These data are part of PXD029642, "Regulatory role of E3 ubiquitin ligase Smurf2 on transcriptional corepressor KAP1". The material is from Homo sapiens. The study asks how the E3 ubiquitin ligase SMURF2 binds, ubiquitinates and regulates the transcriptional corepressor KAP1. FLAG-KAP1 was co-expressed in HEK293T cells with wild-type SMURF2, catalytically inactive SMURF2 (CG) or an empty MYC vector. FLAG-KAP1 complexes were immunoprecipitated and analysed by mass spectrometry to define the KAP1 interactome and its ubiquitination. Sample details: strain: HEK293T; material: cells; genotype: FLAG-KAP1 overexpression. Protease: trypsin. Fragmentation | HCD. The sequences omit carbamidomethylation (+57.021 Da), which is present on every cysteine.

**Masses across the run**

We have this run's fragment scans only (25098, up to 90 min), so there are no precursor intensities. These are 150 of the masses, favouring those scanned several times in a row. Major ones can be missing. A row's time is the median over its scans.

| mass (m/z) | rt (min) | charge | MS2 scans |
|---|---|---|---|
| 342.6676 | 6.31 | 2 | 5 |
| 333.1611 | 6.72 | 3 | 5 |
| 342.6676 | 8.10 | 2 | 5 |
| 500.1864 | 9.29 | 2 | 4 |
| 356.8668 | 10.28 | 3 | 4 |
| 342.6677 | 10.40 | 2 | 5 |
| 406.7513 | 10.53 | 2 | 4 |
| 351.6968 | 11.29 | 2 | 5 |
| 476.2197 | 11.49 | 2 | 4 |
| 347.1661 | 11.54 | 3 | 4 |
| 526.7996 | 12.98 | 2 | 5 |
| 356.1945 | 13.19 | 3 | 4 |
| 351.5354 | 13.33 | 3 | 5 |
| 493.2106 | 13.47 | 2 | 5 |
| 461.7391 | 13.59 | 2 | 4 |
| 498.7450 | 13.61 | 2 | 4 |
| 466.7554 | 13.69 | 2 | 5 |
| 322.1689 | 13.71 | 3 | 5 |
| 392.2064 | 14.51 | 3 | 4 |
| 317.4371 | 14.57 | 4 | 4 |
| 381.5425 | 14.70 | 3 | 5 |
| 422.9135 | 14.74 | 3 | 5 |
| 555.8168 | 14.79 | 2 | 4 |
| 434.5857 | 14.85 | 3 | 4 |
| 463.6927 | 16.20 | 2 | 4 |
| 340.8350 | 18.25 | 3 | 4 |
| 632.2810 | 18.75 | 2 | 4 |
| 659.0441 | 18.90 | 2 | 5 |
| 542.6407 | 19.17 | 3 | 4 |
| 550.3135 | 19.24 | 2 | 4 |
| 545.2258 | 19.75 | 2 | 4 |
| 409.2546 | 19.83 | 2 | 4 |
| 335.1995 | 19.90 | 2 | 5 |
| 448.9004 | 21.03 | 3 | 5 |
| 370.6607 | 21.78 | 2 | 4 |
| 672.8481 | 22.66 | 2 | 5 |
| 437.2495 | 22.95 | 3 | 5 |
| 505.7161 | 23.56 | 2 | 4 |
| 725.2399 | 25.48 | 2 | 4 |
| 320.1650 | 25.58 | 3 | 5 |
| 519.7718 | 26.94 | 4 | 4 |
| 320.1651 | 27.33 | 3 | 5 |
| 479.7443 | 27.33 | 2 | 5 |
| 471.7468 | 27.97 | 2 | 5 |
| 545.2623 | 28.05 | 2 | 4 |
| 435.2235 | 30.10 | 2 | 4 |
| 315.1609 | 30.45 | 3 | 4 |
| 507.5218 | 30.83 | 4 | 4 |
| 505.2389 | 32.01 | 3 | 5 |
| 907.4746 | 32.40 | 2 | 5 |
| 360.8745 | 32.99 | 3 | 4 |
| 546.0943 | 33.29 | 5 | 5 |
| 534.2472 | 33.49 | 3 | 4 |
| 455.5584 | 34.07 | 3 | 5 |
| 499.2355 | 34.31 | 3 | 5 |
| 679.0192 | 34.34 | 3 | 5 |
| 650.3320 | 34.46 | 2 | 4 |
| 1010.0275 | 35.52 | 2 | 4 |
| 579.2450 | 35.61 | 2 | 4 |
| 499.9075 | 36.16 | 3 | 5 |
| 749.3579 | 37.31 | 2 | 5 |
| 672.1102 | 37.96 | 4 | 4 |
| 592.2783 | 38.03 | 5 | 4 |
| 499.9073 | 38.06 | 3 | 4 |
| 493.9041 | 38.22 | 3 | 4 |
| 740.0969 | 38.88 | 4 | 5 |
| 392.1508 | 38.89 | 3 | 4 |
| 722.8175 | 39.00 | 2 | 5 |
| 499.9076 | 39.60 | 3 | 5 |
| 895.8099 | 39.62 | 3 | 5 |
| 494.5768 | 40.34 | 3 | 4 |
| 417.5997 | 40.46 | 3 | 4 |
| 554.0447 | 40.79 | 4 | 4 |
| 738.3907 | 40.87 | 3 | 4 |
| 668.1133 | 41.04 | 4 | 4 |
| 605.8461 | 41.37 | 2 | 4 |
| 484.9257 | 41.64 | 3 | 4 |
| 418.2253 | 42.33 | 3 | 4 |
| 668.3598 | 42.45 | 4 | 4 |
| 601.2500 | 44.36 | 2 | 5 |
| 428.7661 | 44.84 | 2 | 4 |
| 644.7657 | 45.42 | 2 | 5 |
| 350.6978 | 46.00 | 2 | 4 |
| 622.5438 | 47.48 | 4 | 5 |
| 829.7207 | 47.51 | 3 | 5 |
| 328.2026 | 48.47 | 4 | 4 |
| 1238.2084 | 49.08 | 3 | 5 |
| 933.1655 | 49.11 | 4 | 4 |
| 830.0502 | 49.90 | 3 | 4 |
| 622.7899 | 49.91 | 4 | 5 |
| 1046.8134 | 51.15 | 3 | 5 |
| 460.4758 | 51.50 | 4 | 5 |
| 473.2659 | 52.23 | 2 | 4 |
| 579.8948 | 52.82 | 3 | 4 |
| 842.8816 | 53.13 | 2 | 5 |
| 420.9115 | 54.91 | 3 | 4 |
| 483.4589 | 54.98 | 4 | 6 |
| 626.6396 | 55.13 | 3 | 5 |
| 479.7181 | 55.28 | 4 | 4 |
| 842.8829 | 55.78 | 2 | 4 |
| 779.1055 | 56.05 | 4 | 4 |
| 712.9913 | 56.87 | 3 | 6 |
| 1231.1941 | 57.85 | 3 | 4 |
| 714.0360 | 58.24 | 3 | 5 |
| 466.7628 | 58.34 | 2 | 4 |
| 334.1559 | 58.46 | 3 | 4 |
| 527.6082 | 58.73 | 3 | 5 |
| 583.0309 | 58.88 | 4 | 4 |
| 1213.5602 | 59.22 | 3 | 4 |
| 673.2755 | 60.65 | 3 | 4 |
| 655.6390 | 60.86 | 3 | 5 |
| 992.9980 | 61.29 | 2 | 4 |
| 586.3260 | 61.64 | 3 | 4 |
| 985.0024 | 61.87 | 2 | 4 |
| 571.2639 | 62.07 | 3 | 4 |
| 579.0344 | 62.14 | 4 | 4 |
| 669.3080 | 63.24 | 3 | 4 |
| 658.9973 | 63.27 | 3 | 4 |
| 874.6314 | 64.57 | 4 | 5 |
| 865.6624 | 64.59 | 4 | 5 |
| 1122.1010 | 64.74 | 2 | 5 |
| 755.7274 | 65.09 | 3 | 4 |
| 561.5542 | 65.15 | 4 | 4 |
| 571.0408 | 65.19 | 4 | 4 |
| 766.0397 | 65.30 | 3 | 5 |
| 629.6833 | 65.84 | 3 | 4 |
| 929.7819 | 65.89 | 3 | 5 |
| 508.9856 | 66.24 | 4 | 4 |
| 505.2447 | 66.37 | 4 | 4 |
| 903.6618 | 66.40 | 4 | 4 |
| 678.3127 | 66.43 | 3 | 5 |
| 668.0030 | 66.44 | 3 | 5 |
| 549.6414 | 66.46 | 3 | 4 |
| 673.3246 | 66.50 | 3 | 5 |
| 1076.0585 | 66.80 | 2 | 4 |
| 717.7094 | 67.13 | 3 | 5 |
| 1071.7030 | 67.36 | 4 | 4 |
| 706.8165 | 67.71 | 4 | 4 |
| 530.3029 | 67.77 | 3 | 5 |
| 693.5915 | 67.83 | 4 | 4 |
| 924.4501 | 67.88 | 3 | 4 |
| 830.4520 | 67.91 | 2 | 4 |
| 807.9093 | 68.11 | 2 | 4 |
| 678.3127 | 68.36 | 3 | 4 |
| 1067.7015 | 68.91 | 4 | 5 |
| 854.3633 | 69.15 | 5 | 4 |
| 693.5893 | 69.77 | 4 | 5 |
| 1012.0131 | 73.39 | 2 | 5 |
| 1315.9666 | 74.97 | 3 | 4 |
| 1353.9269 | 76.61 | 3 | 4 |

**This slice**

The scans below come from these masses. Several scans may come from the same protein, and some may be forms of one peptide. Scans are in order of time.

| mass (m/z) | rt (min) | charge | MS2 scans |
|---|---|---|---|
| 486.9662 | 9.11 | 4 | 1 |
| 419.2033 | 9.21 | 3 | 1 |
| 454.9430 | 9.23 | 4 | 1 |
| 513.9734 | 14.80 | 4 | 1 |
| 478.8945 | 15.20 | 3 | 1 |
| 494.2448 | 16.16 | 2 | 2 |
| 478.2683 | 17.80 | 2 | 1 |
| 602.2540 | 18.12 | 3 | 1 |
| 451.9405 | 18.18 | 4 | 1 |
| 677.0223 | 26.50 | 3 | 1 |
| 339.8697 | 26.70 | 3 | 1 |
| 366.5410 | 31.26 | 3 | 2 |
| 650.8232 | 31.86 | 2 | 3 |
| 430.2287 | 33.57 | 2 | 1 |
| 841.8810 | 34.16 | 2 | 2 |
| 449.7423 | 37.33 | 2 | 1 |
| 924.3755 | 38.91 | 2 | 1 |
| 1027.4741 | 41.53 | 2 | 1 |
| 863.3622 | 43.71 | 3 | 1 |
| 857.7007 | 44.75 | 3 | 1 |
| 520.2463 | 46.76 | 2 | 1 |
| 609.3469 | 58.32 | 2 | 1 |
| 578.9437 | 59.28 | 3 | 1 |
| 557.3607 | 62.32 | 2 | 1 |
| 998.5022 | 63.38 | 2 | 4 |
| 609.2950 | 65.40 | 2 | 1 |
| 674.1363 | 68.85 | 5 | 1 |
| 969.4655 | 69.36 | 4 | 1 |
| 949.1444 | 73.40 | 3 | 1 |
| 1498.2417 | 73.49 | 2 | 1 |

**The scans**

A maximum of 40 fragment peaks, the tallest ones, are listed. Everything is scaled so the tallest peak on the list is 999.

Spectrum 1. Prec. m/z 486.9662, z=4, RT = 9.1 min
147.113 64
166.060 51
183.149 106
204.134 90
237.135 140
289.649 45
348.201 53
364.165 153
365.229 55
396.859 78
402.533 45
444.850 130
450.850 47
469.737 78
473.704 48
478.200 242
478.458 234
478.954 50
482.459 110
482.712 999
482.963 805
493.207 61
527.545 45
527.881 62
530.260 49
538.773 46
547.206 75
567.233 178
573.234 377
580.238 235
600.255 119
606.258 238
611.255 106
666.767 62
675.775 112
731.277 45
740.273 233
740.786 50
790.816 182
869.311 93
Ions assigned: 147.113 -> y1 | 204.134 -> y2 | 237.135 -> int VH | 289.649 -> b5-NH3(2+) | 348.201 -> b3-NH3 | 364.165 -> y3 | 365.229 -> b3 | 402.533 -> b10(3+) | 450.850 -> y11(3+) | 482.459 -> parent-H2O(4+) | 482.712 -> parent-NH3(4+) | 482.963 -> parent-NH3(4+)+i | 493.207 -> y4 | 527.545 -> y13(3+) | 527.881 -> y13(3+)+i | 530.260 -> b9-NH3(2+) | 538.773 -> b9(2+) | 547.206 -> y9(2+) | 573.234 -> y14(3+) | 580.238 -> y5 | 600.255 -> b15(3+) | 606.258 -> y15(3+) | 611.255 -> y10(2+) | 666.767 -> y11-H2O(2+) | 675.775 -> y11(2+) | 740.273 -> y6 | 790.816 -> y13(2+) | 869.311 -> y7
Peptide candidates:
- KVHTEEKSHECSECGK (90%)

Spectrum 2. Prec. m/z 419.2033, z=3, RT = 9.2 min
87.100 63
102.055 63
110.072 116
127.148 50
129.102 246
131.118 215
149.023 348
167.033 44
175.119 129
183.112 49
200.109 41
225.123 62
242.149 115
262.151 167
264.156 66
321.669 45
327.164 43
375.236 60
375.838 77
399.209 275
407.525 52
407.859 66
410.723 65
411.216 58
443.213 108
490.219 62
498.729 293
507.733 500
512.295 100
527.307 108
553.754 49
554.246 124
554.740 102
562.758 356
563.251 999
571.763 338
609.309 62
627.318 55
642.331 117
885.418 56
Ions assigned: 102.055 -> imm E | 110.072 -> imm H | 175.119 -> y1 | 200.109 -> y3(2+) | 225.123 -> b2-NH3 | 242.149 -> b2 | 262.151 -> y2 | 264.156 -> y4(2+) | 321.669 -> y5(2+) | 399.209 -> y3 | 443.213 -> y7(2+) | 498.729 -> y8-H2O(2+) | 507.733 -> y8(2+) | 527.307 -> y4 | 562.758 -> y9-H2O(2+) | 563.251 -> y9-NH3(2+) | 571.763 -> y9(2+) | 642.331 -> y5 | 885.418 -> y7
Peptide candidates:
- IQENEDKHSR (90%)

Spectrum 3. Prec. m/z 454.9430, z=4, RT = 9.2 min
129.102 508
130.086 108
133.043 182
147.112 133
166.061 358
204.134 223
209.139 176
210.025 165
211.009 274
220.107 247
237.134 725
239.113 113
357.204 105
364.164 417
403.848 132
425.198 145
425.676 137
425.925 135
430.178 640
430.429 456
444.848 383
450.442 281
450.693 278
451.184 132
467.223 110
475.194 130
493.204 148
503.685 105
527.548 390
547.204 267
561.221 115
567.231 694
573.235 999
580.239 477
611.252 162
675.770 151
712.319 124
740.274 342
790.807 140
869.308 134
Relative to scan 1, this peptide measures about 128.09 Da lighter. Shared peaks include that scan's y6, y7, y9(2+), y10(2+), y11(2+), y13(2+), y13(3+) and y14(3+). Moved by the same mass: scan 1's b3 to 237.134 (b2 here).
Ions assigned: 129.102 -> y1-H2O | 130.086 -> y1-NH3 | 133.043 -> imm C(cam) | 147.112 -> y1 | 204.134 -> y2 | 209.139 -> a2 | 237.134 -> b2 | 239.113 -> int HT | 364.164 -> y3 | 430.178 -> y14(4+) | 430.429 -> y14(4+)+i | 450.442 -> parent-H2O(4+) | 450.693 -> parent-NH3(4+) | 467.223 -> b4 | 475.194 -> y4-H2O | 493.204 -> y4 | 503.685 -> y8(2+) | 527.548 -> y13(3+) | 547.204 -> y9(2+) | 573.235 -> y14(3+) | 580.239 -> y5 | 611.252 -> y10(2+) | 675.770 -> y11(2+) | 740.274 -> y6 | 790.807 -> y13(2+) | 869.308 -> y7
Peptide candidates:
- VHTEEKSHECSECGK (99%)

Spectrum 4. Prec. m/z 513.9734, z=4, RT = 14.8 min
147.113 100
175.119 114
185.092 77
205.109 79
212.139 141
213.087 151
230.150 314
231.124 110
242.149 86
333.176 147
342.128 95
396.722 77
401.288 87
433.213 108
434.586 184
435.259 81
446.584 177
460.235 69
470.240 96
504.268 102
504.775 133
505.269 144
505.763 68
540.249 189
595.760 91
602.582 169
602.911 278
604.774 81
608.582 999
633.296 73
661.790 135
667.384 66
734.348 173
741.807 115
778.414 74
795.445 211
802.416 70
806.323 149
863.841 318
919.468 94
Ions assigned: 147.113 -> y1 | 185.092 -> int PD-CO | 212.139 -> b2-H2O | 213.087 -> int PD | 230.150 -> b2 | 333.176 -> y3 | 342.128 -> int PDE | 460.235 -> y8(2+) | 470.240 -> y4 | 540.249 -> y9(2+) | 595.760 -> y10-H2O(2+) | 604.774 -> y10(2+) | 608.582 -> y15(3+) | 633.296 -> y5 | 661.790 -> y11(2+) | 734.348 -> y6 | 741.807 -> y12(2+) | 806.323 -> y13(2+) | 863.841 -> y14(2+) | 919.468 -> y8
Peptide candidates:
- TKPDECNECGKTYHGEK (99%)

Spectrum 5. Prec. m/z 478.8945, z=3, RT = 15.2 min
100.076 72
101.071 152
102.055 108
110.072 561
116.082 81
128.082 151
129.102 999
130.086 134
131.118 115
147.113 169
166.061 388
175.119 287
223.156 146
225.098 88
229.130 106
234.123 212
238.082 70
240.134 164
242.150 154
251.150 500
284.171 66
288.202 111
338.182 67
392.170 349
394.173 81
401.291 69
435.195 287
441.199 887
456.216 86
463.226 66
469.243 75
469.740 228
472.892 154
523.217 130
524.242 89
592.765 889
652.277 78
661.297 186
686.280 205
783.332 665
Ions assigned: 102.055 -> imm E | 110.072 -> imm H | 129.102 -> y1-H2O | 130.086 -> y1-NH3 | 147.113 -> y1 | 223.156 -> a2 | 225.098 -> int HS | 251.150 -> b2 | 338.182 -> b3 | 392.170 -> y6(2+) | 394.173 -> y3 | 441.199 -> y11(3+) | 456.216 -> y7(2+) | 472.892 -> parent-H2O(3+) | 523.217 -> y4 | 524.242 -> b5 | 592.765 -> y10(2+) | 661.297 -> y11(2+) | 686.280 -> y5 | 783.332 -> y6
Peptide candidates:
- IHSGEKPYECSK (99%)

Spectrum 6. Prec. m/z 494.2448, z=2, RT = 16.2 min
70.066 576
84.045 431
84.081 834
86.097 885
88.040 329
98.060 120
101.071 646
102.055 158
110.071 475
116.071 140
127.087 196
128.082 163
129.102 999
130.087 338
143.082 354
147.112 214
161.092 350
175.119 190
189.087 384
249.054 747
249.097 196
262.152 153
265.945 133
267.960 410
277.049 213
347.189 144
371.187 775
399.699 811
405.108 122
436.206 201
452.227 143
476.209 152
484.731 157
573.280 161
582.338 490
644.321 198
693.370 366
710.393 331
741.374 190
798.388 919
Ions assigned: no ion series assigned
Peptide candidates: no confident match

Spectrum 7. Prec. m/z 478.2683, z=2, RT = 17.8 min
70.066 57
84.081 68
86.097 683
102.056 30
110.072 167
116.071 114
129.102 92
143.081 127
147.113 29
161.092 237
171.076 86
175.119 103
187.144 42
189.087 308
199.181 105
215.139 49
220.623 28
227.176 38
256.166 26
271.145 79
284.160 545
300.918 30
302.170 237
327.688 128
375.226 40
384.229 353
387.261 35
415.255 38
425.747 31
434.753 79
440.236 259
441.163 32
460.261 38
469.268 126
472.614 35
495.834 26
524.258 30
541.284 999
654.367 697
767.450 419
Ions assigned: 86.097 -> imm L/I | 110.072 -> imm H | 161.092 -> a2 | 171.076 -> b2-H2O | 175.119 -> y1 | 187.144 -> int TL-CO | 189.087 -> b2 | 199.181 -> int LI-CO | 215.139 -> int TL | 227.176 -> int LI | 271.145 -> y4(2+) | 284.160 -> b3-H2O | 302.170 -> b3 | 327.688 -> y5(2+) | 375.226 -> y6-H2O(2+) | 384.229 -> y6(2+) | 387.261 -> a4 | 415.255 -> b4 | 425.747 -> y7-H2O(2+) | 434.753 -> y7(2+) | 440.236 -> y3 | 469.268 -> parent-H2O(2+) | 524.258 -> y4-NH3 | 541.284 -> y4 | 654.367 -> y5 | 767.450 -> y6
Peptide candidates:
- STLITHQR (99%)

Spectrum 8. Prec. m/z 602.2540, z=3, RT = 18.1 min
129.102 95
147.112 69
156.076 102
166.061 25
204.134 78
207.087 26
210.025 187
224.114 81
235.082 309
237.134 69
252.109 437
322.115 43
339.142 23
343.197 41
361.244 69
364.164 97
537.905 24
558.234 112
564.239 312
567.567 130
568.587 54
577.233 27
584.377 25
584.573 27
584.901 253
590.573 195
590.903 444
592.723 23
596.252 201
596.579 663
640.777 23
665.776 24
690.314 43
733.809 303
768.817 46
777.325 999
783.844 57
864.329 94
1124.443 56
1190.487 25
Ions assigned: 129.102 -> y1-H2O | 147.112 -> y1 | 204.134 -> y2 | 224.114 -> a2 | 235.082 -> b2-NH3 | 252.109 -> b2 | 322.115 -> b3-NH3 | 339.142 -> b3 | 364.164 -> y3 | 564.239 -> y14(3+) | 596.252 -> parent-H2O(3+) | 596.579 -> parent-NH3(3+) | 640.777 -> y10(2+) | 733.809 -> y12(2+) | 768.817 -> y13-NH3(2+) | 777.325 -> y13(2+) | 864.329 -> y7 | 1124.443 -> y9
Peptide candidates:
- NHSGERPYPCNECGK (99%)

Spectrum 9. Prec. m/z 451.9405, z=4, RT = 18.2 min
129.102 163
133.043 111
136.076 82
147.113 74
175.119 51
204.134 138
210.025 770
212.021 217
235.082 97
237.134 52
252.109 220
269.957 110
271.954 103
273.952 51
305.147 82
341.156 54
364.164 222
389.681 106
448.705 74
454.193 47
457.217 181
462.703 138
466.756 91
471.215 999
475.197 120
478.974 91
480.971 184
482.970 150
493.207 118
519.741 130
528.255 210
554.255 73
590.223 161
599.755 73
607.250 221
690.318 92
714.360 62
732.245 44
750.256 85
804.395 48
The same neutral mass as scan 8, at another charge and at about the same time. Shared peaks include scan 8's b2, y1, y2 and y3.
Ions assigned: 129.102 -> y1-H2O | 133.043 -> imm C(cam) | 136.076 -> imm Y | 147.113 -> y1 | 204.134 -> y2 | 235.082 -> b2-NH3 | 252.109 -> b2 | 341.156 -> b6(2+) | 364.164 -> y3 | 389.681 -> b7(2+) | 462.703 -> b8-NH3(2+) | 471.215 -> b8(2+) | 475.197 -> y4-H2O | 493.207 -> y4 | 519.741 -> b9(2+) | 590.223 -> y5-NH3 | 599.755 -> b10(2+) | 607.250 -> y5 | 750.256 -> y6-NH3
Peptide candidates:
- NHSGERPYPCNECGK (99%)

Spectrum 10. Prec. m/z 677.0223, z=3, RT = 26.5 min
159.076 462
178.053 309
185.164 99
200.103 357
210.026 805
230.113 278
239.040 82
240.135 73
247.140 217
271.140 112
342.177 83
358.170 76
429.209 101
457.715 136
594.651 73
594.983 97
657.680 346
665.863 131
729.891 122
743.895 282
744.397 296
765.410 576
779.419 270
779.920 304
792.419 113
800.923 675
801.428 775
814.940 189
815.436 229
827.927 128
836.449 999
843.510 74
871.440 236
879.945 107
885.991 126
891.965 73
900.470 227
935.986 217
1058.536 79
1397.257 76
Ions assigned: 159.076 -> b2 | 200.103 -> int AQ | 230.113 -> b3 | 271.140 -> int AAQ | 342.177 -> int AAQA | 358.170 -> b4 | 429.209 -> b5 | 665.863 -> y12(2+) | 729.891 -> y13(2+) | 765.410 -> y14(2+) | 792.419 -> y15-NH3(2+) | 800.923 -> y15(2+) | 801.428 -> y15(2+)+i | 827.927 -> y16-NH3(2+) | 836.449 -> y16(2+) | 843.510 -> y7 | 891.965 -> y17-NH3(2+) | 900.470 -> y17(2+) | 935.986 -> y18(2+)
Peptide candidates:
- SAAQAAAQTNSNAAGKQLRK[Carbamyl] (15%)
- SAAQAAAQTNSNAAGK[Carbamyl]QLRK (10%)

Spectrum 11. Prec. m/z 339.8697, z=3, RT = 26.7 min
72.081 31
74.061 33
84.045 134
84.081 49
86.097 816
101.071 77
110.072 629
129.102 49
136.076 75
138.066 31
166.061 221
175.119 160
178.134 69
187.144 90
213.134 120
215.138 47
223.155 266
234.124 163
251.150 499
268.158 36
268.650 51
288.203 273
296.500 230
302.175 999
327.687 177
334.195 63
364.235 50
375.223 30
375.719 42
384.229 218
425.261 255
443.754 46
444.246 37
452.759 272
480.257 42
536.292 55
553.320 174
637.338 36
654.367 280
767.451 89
Ions assigned: 74.061 -> imm T | 84.045 -> imm Q-NH3 | 86.097 -> imm L/I | 101.071 -> imm Q | 110.072 -> imm H | 175.119 -> y1 | 187.144 -> int LT-CO | 213.134 -> y3(2+) | 215.138 -> int LT | 223.155 -> a2 | 251.150 -> b2 | 268.650 -> y4-NH3(2+) | 288.203 -> y2 | 302.175 -> y7(3+) | 327.687 -> y5(2+) | 334.195 -> parent-NH3(3+) | 364.235 -> b3 | 375.223 -> y6-H2O(2+) | 375.719 -> y6-NH3(2+) | 384.229 -> y6(2+) | 425.261 -> y3 | 443.754 -> y7-H2O(2+) | 444.246 -> y7-NH3(2+) | 452.759 -> y7(2+) | 480.257 -> int HLTQ | 536.292 -> y4-NH3 | 553.320 -> y4 | 637.338 -> y5-NH3 | 654.367 -> y5 | 767.451 -> y6
Peptide candidates:
- LHLTQHLR (99%)

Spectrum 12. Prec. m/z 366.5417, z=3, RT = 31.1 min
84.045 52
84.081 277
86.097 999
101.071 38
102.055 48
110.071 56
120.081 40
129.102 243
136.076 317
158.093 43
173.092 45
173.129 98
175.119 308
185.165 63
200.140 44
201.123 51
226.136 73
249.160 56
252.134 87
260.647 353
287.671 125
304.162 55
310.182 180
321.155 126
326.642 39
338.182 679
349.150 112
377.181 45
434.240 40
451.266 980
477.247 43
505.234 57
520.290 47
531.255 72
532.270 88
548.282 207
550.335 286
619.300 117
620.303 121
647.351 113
Ions assigned: 84.045 -> imm Q-NH3 | 84.081 -> imm K-NH3 | 86.097 -> imm L/I | 101.071 -> imm Q | 136.076 -> imm Y | 158.093 -> y1-NH3 | 175.119 -> y1 | 200.140 -> b2 | 226.136 -> y3(2+) | 321.155 -> y2-NH3 | 338.182 -> y2 | 349.150 -> int QGY | 434.240 -> y3-NH3 | 451.266 -> y3 | 477.247 -> int KQGY | 520.290 -> a5 | 531.255 -> b5-NH3 | 548.282 -> b5 | 550.335 -> y4 | 647.351 -> b6
Peptide candidates:
- AKQGYVIYR (99%)

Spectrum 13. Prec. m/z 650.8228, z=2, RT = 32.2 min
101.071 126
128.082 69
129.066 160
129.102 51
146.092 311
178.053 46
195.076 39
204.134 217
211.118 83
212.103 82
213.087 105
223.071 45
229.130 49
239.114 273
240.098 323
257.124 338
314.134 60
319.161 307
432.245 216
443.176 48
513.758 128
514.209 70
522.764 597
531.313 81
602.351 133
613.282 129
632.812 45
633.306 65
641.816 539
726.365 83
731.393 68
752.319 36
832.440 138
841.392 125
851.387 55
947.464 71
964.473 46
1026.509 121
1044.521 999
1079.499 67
Ions assigned: no ion series assigned
Peptide candidates: unknown

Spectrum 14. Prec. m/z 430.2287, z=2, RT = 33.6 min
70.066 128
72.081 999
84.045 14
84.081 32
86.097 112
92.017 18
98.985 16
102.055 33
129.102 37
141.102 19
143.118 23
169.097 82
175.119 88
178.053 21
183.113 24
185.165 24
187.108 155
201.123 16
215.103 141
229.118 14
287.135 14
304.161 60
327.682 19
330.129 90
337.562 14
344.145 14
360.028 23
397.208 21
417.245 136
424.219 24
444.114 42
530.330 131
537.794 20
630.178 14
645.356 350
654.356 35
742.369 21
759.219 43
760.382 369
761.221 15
Ions assigned: 72.081 -> imm V | 84.045 -> imm E-H2O | 86.097 -> imm L/I | 102.055 -> imm E | 175.119 -> y1 | 187.108 -> a2 | 201.123 -> int DL-CO | 215.103 -> b2 | 229.118 -> int DL | 287.135 -> y2-NH3 | 304.161 -> y2 | 330.129 -> b3 | 344.145 -> int DDL | 417.245 -> y3 | 530.330 -> y4 | 645.356 -> y5 | 742.369 -> y6-H2O | 760.382 -> y6
Peptide candidates:
- VDDLIER (99%)

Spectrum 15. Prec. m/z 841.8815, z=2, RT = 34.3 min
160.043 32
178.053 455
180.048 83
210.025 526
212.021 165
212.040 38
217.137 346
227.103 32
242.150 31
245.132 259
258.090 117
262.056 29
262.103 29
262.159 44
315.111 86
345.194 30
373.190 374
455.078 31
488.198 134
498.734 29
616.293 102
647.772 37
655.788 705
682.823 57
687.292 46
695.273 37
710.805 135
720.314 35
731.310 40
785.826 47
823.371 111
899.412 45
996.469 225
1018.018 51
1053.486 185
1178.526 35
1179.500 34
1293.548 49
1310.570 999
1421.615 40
Ions assigned: 217.137 -> a2 | 227.103 -> int PE | 242.150 -> int LQ | 245.132 -> b2 | 258.090 -> int PC | 262.103 -> y2 | 315.111 -> int PCG | 345.194 -> a3 | 373.190 -> b3 | 488.198 -> y4 | 498.734 -> y9(2+) | 616.293 -> y5 | 655.788 -> y12(2+) | 687.292 -> b6 | 710.805 -> y13-H2O(2+) | 731.310 -> y6 | 899.412 -> y8 | 996.469 -> y9 | 1053.486 -> y10 | 1178.526 -> b11-NH3 | 1293.548 -> y12-NH3 | 1310.570 -> y12 | 1421.615 -> y13-NH3
Peptide candidates:
- MLQPCGPPADKPEEN (99%)

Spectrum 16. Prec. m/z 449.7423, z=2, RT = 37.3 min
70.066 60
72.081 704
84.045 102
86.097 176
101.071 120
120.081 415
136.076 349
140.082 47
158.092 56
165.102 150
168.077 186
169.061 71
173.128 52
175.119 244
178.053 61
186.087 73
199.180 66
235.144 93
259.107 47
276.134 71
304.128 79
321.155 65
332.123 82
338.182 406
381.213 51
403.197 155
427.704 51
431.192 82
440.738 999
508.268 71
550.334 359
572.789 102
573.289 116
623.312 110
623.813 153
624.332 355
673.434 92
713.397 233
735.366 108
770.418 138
Against scan 12, this peptide measures about 199.13 Da lighter. The peaks in common include that scan's y1, y2 and y4.
Ions assigned: 72.081 -> imm V | 84.045 -> imm Q-NH3 | 86.097 -> imm L/I | 101.071 -> a1 | 136.076 -> imm Y | 158.092 -> a2 | 168.077 -> b2-H2O | 169.061 -> b2-NH3 | 175.119 -> y1 | 186.087 -> b2 | 321.155 -> a3 | 332.123 -> b3-NH3 | 338.182 -> y2 | 431.192 -> b4-NH3 | 440.738 -> parent-H2O(2+) | 550.334 -> y4 | 713.397 -> y5 | 770.418 -> y6
Peptide candidates:
- QGYVIYR (99%)

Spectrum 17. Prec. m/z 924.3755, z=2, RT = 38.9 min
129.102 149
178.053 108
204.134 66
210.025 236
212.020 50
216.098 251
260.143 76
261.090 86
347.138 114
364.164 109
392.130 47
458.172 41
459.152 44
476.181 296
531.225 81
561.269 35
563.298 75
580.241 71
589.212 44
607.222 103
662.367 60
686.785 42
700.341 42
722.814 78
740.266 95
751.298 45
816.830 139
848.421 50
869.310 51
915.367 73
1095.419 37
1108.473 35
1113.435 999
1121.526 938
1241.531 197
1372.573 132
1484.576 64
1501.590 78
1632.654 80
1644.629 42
Ions assigned: 129.102 -> y1-H2O | 204.134 -> y2 | 216.098 -> b2 | 260.143 -> int MK | 261.090 -> int ME | 347.138 -> b3 | 364.164 -> y3 | 392.130 -> int MEM | 458.172 -> b4-H2O | 459.152 -> b4-NH3 | 476.181 -> b4 | 580.241 -> y5 | 589.212 -> b5-H2O | 607.222 -> b5 | 686.785 -> y11(2+) | 740.266 -> y6 | 751.298 -> y12(2+) | 816.830 -> y13(2+) | 869.310 -> y7 | 915.367 -> parent-H2O(2+) | 1095.419 -> y9-H2O | 1108.473 -> b9 | 1113.435 -> y9 | 1241.531 -> y10 | 1372.573 -> y11 | 1484.576 -> b12 | 1501.590 -> y12 | 1632.654 -> y13 | 1644.629 -> b13
Peptide candidates:
- SQMEMKPFECSECGK (99%)

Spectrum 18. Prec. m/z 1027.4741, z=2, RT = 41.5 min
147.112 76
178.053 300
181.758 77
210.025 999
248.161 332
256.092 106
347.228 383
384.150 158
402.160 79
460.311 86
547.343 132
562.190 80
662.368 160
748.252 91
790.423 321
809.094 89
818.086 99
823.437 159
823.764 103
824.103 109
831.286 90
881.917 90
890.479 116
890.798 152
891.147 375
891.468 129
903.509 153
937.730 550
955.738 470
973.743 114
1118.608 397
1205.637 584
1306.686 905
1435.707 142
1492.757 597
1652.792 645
Ions assigned: 147.112 -> y1 | 248.161 -> y2 | 256.092 -> b3-H2O | 347.228 -> y3 | 384.150 -> b4-H2O | 402.160 -> b4 | 460.311 -> y4 | 547.343 -> y5 | 562.190 -> b5 | 662.368 -> y6 | 748.252 -> b7 | 790.423 -> y7 | 831.286 -> b8-H2O | 881.917 -> y16-H2O(2+) | 903.509 -> y8 | 1118.608 -> y10 | 1205.637 -> y11 | 1306.686 -> y12 | 1435.707 -> y13 | 1492.757 -> y14 | 1652.792 -> y15
Peptide candidates:
- DGTQCGETSSQIQDSIVTK (99%)

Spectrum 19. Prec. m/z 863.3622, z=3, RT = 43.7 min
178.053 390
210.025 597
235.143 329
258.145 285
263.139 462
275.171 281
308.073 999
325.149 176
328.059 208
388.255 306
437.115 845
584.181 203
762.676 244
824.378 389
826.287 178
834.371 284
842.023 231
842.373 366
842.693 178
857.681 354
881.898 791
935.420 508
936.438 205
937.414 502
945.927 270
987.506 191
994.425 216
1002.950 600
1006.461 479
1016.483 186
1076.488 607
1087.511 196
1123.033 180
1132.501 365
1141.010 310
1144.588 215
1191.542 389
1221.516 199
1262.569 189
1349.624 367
Ions assigned: 258.145 -> y2-NH3 | 275.171 -> y2 | 308.073 -> b2 | 388.255 -> y3 | 437.115 -> b3 | 584.181 -> b4 | 824.378 -> y14(2+) | 826.287 -> b6 | 842.023 -> parent-CH4SO(3+) | 857.681 -> parent-NH3(3+) | 881.898 -> y15(2+) | 937.414 -> y16-NH3(2+) | 945.927 -> y16(2+) | 987.506 -> y8 | 994.425 -> y17-NH3(2+) | 1002.950 -> y17(2+) | 1076.488 -> y18(2+) | 1132.501 -> y19-NH3(2+) | 1141.010 -> y19(2+)
Peptide candidates:
- M[Oxidation]CEFNQN[Deamidated]GDTYSHNEENILQK (90%)

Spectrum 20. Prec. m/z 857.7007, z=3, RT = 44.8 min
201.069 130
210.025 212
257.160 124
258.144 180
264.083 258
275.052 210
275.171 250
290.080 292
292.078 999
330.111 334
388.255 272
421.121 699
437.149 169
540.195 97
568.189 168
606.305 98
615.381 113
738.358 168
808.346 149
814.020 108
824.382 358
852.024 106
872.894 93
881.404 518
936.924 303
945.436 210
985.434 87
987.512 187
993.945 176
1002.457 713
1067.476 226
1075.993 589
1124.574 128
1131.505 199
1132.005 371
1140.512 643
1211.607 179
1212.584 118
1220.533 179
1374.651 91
Relative to scan 19, the neutral mass is about 16.98 Da lighter. Recurring here: that scan's y2, y3, y8 and y14(2+).
Ions assigned: 257.160 -> y2-H2O | 258.144 -> y2-NH3 | 264.083 -> a2 | 275.171 -> y2 | 290.080 -> int CE | 292.078 -> b2 | 388.255 -> y3 | 421.121 -> b3 | 437.149 -> int CEF | 540.195 -> a4 | 568.189 -> b4 | 606.305 -> y10(2+) | 615.381 -> y5 | 738.358 -> y12(2+) | 814.020 -> y20(3+) | 824.382 -> y14(2+) | 852.024 -> parent-NH3(3+) | 872.894 -> y15-NH3(2+) | 881.404 -> y15(2+) | 936.924 -> y16-NH3(2+) | 945.436 -> y16(2+) | 987.512 -> y8 | 993.945 -> y17-NH3(2+) | 1002.457 -> y17(2+) | 1067.476 -> y18-NH3(2+) | 1075.993 -> y18(2+) | 1124.574 -> y9 | 1131.505 -> y19-H2O(2+) | 1132.005 -> y19-NH3(2+) | 1140.512 -> y19(2+) | 1211.607 -> y10 | 1220.533 -> y20(2+) | 1374.651 -> y11
Peptide candidates:
- MCEFNQNGDTYSHNEENILQK (99%)

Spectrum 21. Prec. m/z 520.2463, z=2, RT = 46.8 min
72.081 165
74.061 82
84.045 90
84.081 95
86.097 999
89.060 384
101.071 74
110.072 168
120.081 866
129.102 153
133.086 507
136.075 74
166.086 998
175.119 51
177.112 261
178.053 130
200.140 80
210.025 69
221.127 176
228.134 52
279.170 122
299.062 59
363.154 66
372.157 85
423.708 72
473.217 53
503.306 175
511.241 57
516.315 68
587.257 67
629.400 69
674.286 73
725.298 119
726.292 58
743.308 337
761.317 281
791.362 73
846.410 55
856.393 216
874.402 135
Ions assigned: 74.061 -> a1 | 86.097 -> imm L/I | 110.072 -> imm H | 120.081 -> imm F | 166.086 -> y1 | 221.127 -> a2 | 279.170 -> y2 | 372.157 -> b7-H2O(2+) | 473.217 -> b4 | 511.241 -> parent-H2O(2+) | 587.257 -> b5 | 674.286 -> b6 | 743.308 -> b7-H2O | 761.317 -> b7 | 791.362 -> y7 | 846.410 -> a8 | 856.393 -> b8-H2O | 874.402 -> b8
Peptide candidates:
- TFSHNSSLF (99%)

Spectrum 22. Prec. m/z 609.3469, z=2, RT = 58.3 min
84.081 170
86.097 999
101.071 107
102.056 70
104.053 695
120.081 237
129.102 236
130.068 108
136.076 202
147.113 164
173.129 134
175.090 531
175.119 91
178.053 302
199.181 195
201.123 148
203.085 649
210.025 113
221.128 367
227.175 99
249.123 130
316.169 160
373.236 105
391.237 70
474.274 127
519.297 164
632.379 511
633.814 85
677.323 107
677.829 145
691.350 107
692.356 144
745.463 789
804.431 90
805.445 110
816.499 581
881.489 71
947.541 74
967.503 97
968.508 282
Ions assigned: no ion series assigned
Peptide candidates: unknown

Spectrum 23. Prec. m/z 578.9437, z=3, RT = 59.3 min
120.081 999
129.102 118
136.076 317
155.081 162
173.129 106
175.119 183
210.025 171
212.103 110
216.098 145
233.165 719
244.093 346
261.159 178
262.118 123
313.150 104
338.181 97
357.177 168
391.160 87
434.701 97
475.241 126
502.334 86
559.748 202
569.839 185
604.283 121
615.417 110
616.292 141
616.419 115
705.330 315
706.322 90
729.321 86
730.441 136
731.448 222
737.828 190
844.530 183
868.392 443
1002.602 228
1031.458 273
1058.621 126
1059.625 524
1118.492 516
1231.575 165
Ions assigned: 120.081 -> imm F | 136.076 -> imm Y | 175.119 -> y1 | 216.098 -> int NE-CO | 233.165 -> a2 | 244.093 -> int NE | 261.159 -> b2 | 262.118 -> int FN | 338.181 -> y2 | 357.177 -> int NEL | 391.160 -> int FNE | 434.701 -> y6(2+) | 475.241 -> y3 | 559.748 -> y8(2+) | 604.283 -> y4 | 616.292 -> y9(2+) | 705.330 -> y5 | 729.321 -> y11-NH3(2+) | 737.828 -> y11(2+) | 868.392 -> y6 | 1031.458 -> y7 | 1118.492 -> y8 | 1231.575 -> y9
Peptide candidates:
- LFNELSYYTEHYR (99%)

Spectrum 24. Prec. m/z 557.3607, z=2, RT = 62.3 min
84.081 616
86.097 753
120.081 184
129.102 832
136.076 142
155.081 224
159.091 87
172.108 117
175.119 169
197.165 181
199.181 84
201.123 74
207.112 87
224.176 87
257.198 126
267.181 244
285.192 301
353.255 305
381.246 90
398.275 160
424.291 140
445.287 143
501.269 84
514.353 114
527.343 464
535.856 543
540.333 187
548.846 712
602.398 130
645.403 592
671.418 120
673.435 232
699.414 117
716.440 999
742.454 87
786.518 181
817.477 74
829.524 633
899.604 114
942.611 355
Ions assigned: 84.081 -> imm K-NH3 | 86.097 -> imm L/I | 172.108 -> b1 | 175.119 -> y1 | 201.123 -> int SI | 257.198 -> a2 | 267.181 -> b2-H2O | 285.192 -> b2 | 381.246 -> b3-NH3 | 398.275 -> b3 | 548.846 -> parent-NH3(2+) | 699.414 -> y6-NH3 | 716.440 -> y6 | 829.524 -> y7 | 942.611 -> y8
Peptide candidates:
- [Carbamyl]-KLLVNKSIR (70%)
- K[Carbamyl]LLVNKSIR (15%)

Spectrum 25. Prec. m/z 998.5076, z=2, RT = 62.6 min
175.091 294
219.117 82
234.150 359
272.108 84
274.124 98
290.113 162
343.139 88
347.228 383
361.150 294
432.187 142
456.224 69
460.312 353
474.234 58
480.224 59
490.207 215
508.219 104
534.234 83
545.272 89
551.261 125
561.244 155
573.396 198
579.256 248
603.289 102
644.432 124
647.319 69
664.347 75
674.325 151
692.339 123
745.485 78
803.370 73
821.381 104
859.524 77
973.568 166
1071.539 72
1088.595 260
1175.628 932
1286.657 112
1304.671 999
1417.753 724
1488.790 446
Ions assigned: no ion series assigned
Peptide candidates: no peptide assigned

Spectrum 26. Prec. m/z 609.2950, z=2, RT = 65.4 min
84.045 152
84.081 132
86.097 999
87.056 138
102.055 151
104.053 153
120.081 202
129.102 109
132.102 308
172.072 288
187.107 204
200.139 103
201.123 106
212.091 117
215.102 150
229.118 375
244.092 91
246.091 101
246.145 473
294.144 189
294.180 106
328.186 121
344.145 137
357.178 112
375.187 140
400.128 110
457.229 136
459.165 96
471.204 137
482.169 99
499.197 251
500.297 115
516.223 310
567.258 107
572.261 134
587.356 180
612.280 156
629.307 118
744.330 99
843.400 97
Ions assigned: 84.045 -> imm E-H2O | 86.097 -> imm L/I | 87.056 -> imm N | 102.055 -> imm E | 104.053 -> imm M | 132.102 -> y1 | 172.072 -> b2 | 187.107 -> int DV-CO | 215.102 -> int DV | 229.118 -> y2-NH3 | 244.092 -> int EN | 246.091 -> int NM | 246.145 -> y2 | 328.186 -> int VLD | 344.145 -> int DVE | 357.178 -> y3-H2O | 375.187 -> y3 | 400.128 -> b4-NH3 | 457.229 -> y4-NH3 | 499.197 -> b5-NH3 | 516.223 -> b5 | 572.261 -> y5-NH3 | 612.280 -> b6-NH3 | 629.307 -> b6 | 744.330 -> b7 | 843.400 -> b8
Peptide candidates:
- GNMNVLDVENL (99%)

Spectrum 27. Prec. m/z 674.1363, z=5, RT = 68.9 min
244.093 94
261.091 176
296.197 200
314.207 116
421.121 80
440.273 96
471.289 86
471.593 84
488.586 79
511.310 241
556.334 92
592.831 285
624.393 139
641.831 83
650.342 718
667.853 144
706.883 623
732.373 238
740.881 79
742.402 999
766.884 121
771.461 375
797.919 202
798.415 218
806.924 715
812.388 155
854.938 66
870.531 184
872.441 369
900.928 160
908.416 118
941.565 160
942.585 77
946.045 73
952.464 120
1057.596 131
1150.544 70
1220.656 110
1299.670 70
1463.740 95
Ions assigned: 244.093 -> int NE | 261.091 -> int ME | 296.197 -> b3-H2O | 314.207 -> b3 | 421.121 -> int ECM | 440.273 -> y3 | 471.289 -> y8(2+) | 471.593 -> y12(3+) | 511.310 -> y4 | 556.334 -> b5 | 592.831 -> y10(2+) | 624.393 -> y5 | 641.831 -> y11-NH3(2+) | 650.342 -> y11(2+) | 667.853 -> b11(2+) | 706.883 -> y12(2+) | 732.373 -> b12(2+) | 742.402 -> y13(2+) | 771.461 -> y6 | 797.919 -> y14-H2O(2+) | 798.415 -> y14-NH3(2+) | 806.924 -> y14(2+) | 812.388 -> b13(2+) | 870.531 -> y7 | 872.441 -> y15(2+) | 941.565 -> y8 | 952.464 -> y16(2+) | 1057.596 -> b9 | 1220.656 -> b10 | 1299.670 -> y11 | 1463.740 -> b12
Peptide candidates:
- ISILEKPFEYNECMEALDNEAVFIAHKR (99%)

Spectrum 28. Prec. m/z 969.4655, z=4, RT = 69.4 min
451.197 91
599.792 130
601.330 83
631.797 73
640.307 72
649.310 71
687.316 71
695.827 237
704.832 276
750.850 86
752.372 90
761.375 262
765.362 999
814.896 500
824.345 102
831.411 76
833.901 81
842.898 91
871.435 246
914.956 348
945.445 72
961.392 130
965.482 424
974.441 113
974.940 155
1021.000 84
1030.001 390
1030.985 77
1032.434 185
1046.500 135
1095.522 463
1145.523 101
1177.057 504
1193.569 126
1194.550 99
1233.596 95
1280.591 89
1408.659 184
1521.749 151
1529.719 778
Ions assigned: 451.197 -> y4 | 631.797 -> b11-H2O(2+) | 695.827 -> b12-H2O(2+) | 704.832 -> b12(2+) | 752.372 -> b13-H2O(2+) | 761.375 -> b13(2+) | 765.362 -> y14(2+) | 814.896 -> y15(2+) | 824.345 -> y7 | 831.411 -> b7 | 833.901 -> b14-H2O(2+) | 842.898 -> b14(2+) | 871.435 -> y16(2+) | 914.956 -> y17(2+) | 945.445 -> b8 | 961.392 -> y8 | 965.482 -> y18(2+) | 1021.000 -> y19-H2O(2+) | 1030.001 -> y19(2+) | 1032.434 -> y9 | 1046.500 -> b9 | 1095.522 -> y20(2+) | 1145.523 -> y10 | 1177.057 -> y21(2+) | 1193.569 -> b10 | 1233.596 -> y22(2+) | 1280.591 -> b11 | 1408.659 -> b12 | 1521.749 -> b13 | 1529.719 -> y14
Peptide candidates:
- TLTEEKENTFSQIYMETSLVPSSIIAHNCVSCGK picked at isotope +1 (99%)

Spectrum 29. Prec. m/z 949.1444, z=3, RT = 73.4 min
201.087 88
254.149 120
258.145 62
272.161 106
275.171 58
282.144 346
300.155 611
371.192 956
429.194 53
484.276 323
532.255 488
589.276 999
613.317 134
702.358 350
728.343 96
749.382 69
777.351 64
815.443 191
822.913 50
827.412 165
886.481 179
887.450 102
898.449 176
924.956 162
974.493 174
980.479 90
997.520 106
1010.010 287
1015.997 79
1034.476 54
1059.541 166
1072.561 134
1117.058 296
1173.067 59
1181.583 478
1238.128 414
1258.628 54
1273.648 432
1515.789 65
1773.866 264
Ions assigned: 201.087 -> b2 | 258.145 -> y2-NH3 | 272.161 -> a3 | 275.171 -> y2 | 282.144 -> b3-H2O | 300.155 -> b3 | 371.192 -> b4 | 429.194 -> int ALED | 484.276 -> b5 | 532.255 -> y4 | 589.276 -> y5 | 613.317 -> b6 | 702.358 -> y6 | 728.343 -> b7 | 749.382 -> b14-H2O(2+) | 815.443 -> y7 | 822.913 -> b15(2+) | 827.412 -> b8 | 886.481 -> y8 | 898.449 -> b9 | 924.956 -> y15(2+) | 974.493 -> y16(2+) | 980.479 -> b17(2+) | 997.520 -> b10 | 1010.010 -> y17(2+) | 1015.997 -> b18(2+) | 1059.541 -> y18(2+) | 1072.561 -> y9 | 1117.058 -> y19(2+) | 1173.067 -> y20-NH3(2+) | 1181.583 -> y20(2+) | 1238.128 -> y21(2+) | 1258.628 -> b12 | 1273.648 -> y22(2+) | 1515.789 -> b14 | 1773.866 -> b16
Peptide candidates:
- [Acetyl]-ASVALEDVAVNFTREEWALLGPCQK (99%)

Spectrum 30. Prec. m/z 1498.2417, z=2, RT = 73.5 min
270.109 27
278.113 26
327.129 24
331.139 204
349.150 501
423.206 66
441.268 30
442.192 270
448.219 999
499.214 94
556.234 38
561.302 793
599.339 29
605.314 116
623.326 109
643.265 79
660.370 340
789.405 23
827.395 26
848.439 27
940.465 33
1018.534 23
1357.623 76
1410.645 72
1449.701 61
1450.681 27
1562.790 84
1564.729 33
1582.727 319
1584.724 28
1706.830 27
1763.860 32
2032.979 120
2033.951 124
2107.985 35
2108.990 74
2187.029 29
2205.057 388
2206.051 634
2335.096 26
Ions assigned: no ion series assigned
Peptide candidates: unidentified

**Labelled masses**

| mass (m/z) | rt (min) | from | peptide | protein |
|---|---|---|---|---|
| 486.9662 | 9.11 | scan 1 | KVHTEEKSHECSECGK | RBAK |
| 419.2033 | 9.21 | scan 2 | IQENEDKHSR | RBAK |
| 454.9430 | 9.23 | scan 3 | VHTEEKSHECSECGK | RBAK |
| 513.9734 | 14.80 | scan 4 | TKPDECNECGKTYHGEK | RBAK |
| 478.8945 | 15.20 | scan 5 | IHSGEKPYECSK | RBAK |
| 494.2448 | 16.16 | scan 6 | not assigned | - |
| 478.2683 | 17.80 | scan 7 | STLITHQR | RBAK (or a close relative) |
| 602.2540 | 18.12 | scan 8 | NHSGERPYPCNECGK | RBAK |
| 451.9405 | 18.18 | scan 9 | NHSGERPYPCNECGK | RBAK |
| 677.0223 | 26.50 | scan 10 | SAAQAAAQTNSNAAGKQLRK[Carbamyl] (only a guess) | SERBP1, if the peptide is right |
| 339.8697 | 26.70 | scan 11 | LHLTQHLR | RBAK (or a close relative) |
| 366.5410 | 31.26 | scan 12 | AKQGYVIYR | RPL15 |
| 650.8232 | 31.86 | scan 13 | not assigned | - |
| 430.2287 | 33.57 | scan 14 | VDDLIER | RBAK |
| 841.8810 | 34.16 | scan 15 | MLQPCGPPADKPEEN | SF3B5 |
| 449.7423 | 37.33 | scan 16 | QGYVIYR | RPL15 |
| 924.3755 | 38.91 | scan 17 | SQMEMKPFECSECGK | RBAK |
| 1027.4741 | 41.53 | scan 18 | DGTQCGETSSQIQDSIVTK | ZNF443 (or a close relative) |
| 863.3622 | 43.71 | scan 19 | M[Oxidation]CEFNQN[Deamidated]GDTYSHNEENILQK | RBAK |
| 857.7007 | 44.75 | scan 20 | MCEFNQNGDTYSHNEENILQK | RBAK |
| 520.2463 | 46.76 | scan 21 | TFSHNSSLF | RBAK |
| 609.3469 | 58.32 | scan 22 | not assigned | - |
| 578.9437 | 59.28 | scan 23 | LFNELSYYTEHYR | RBAK |
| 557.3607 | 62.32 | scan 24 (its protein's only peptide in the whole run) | [Carbamyl]-KLLVNKSIR (site uncertain) | PDE4B (rests on one peptide) |
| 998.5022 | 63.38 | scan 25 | not assigned | - |
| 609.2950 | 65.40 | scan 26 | GNMNVLDVENL | RBAK |
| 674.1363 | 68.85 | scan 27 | ISILEKPFEYNECMEALDNEAVFIAHKR | RBAK |
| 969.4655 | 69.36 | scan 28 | TLTEEKENTFSQIYMETSLVPSSIIAHNCVSCGK picked at isotope +1 | RBAK |
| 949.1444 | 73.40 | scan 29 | [Acetyl]-ASVALEDVAVNFTREEWALLGPCQK | ZNF443 (or a close relative) |
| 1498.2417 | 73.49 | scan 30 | not assigned | - |

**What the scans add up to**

- Scans 1, 2, 3, 4, 5, 7, 8, 9, 11, 14, 17, 19, 20, 21, 23, 26, 27 and 28: 16 peptides of RB-associated KRAB zinc finger protein (RBAK, Q9NYW8). These scans cover residues 84-100, 109-142, 160-225, 254-268, 330-337, 366-380, 414-421, 477-492, 547-559, 575-583, 616-627 and 704-714 of its 714 residues. 2 of the peptides could also come from a close relative.
- Scans 12 and 16: 2 peptides of Large ribosomal subunit protein eL15 (RPL15, P61313). These scans cover residues 55-63 of its 204 residues.
- Scans 18 and 29: 2 peptides of Zinc finger protein 443 (ZNF443, Q9Y2A4). These scans cover residues 2-26 and 76-94 of its 671 residues. Each could also come from a close relative.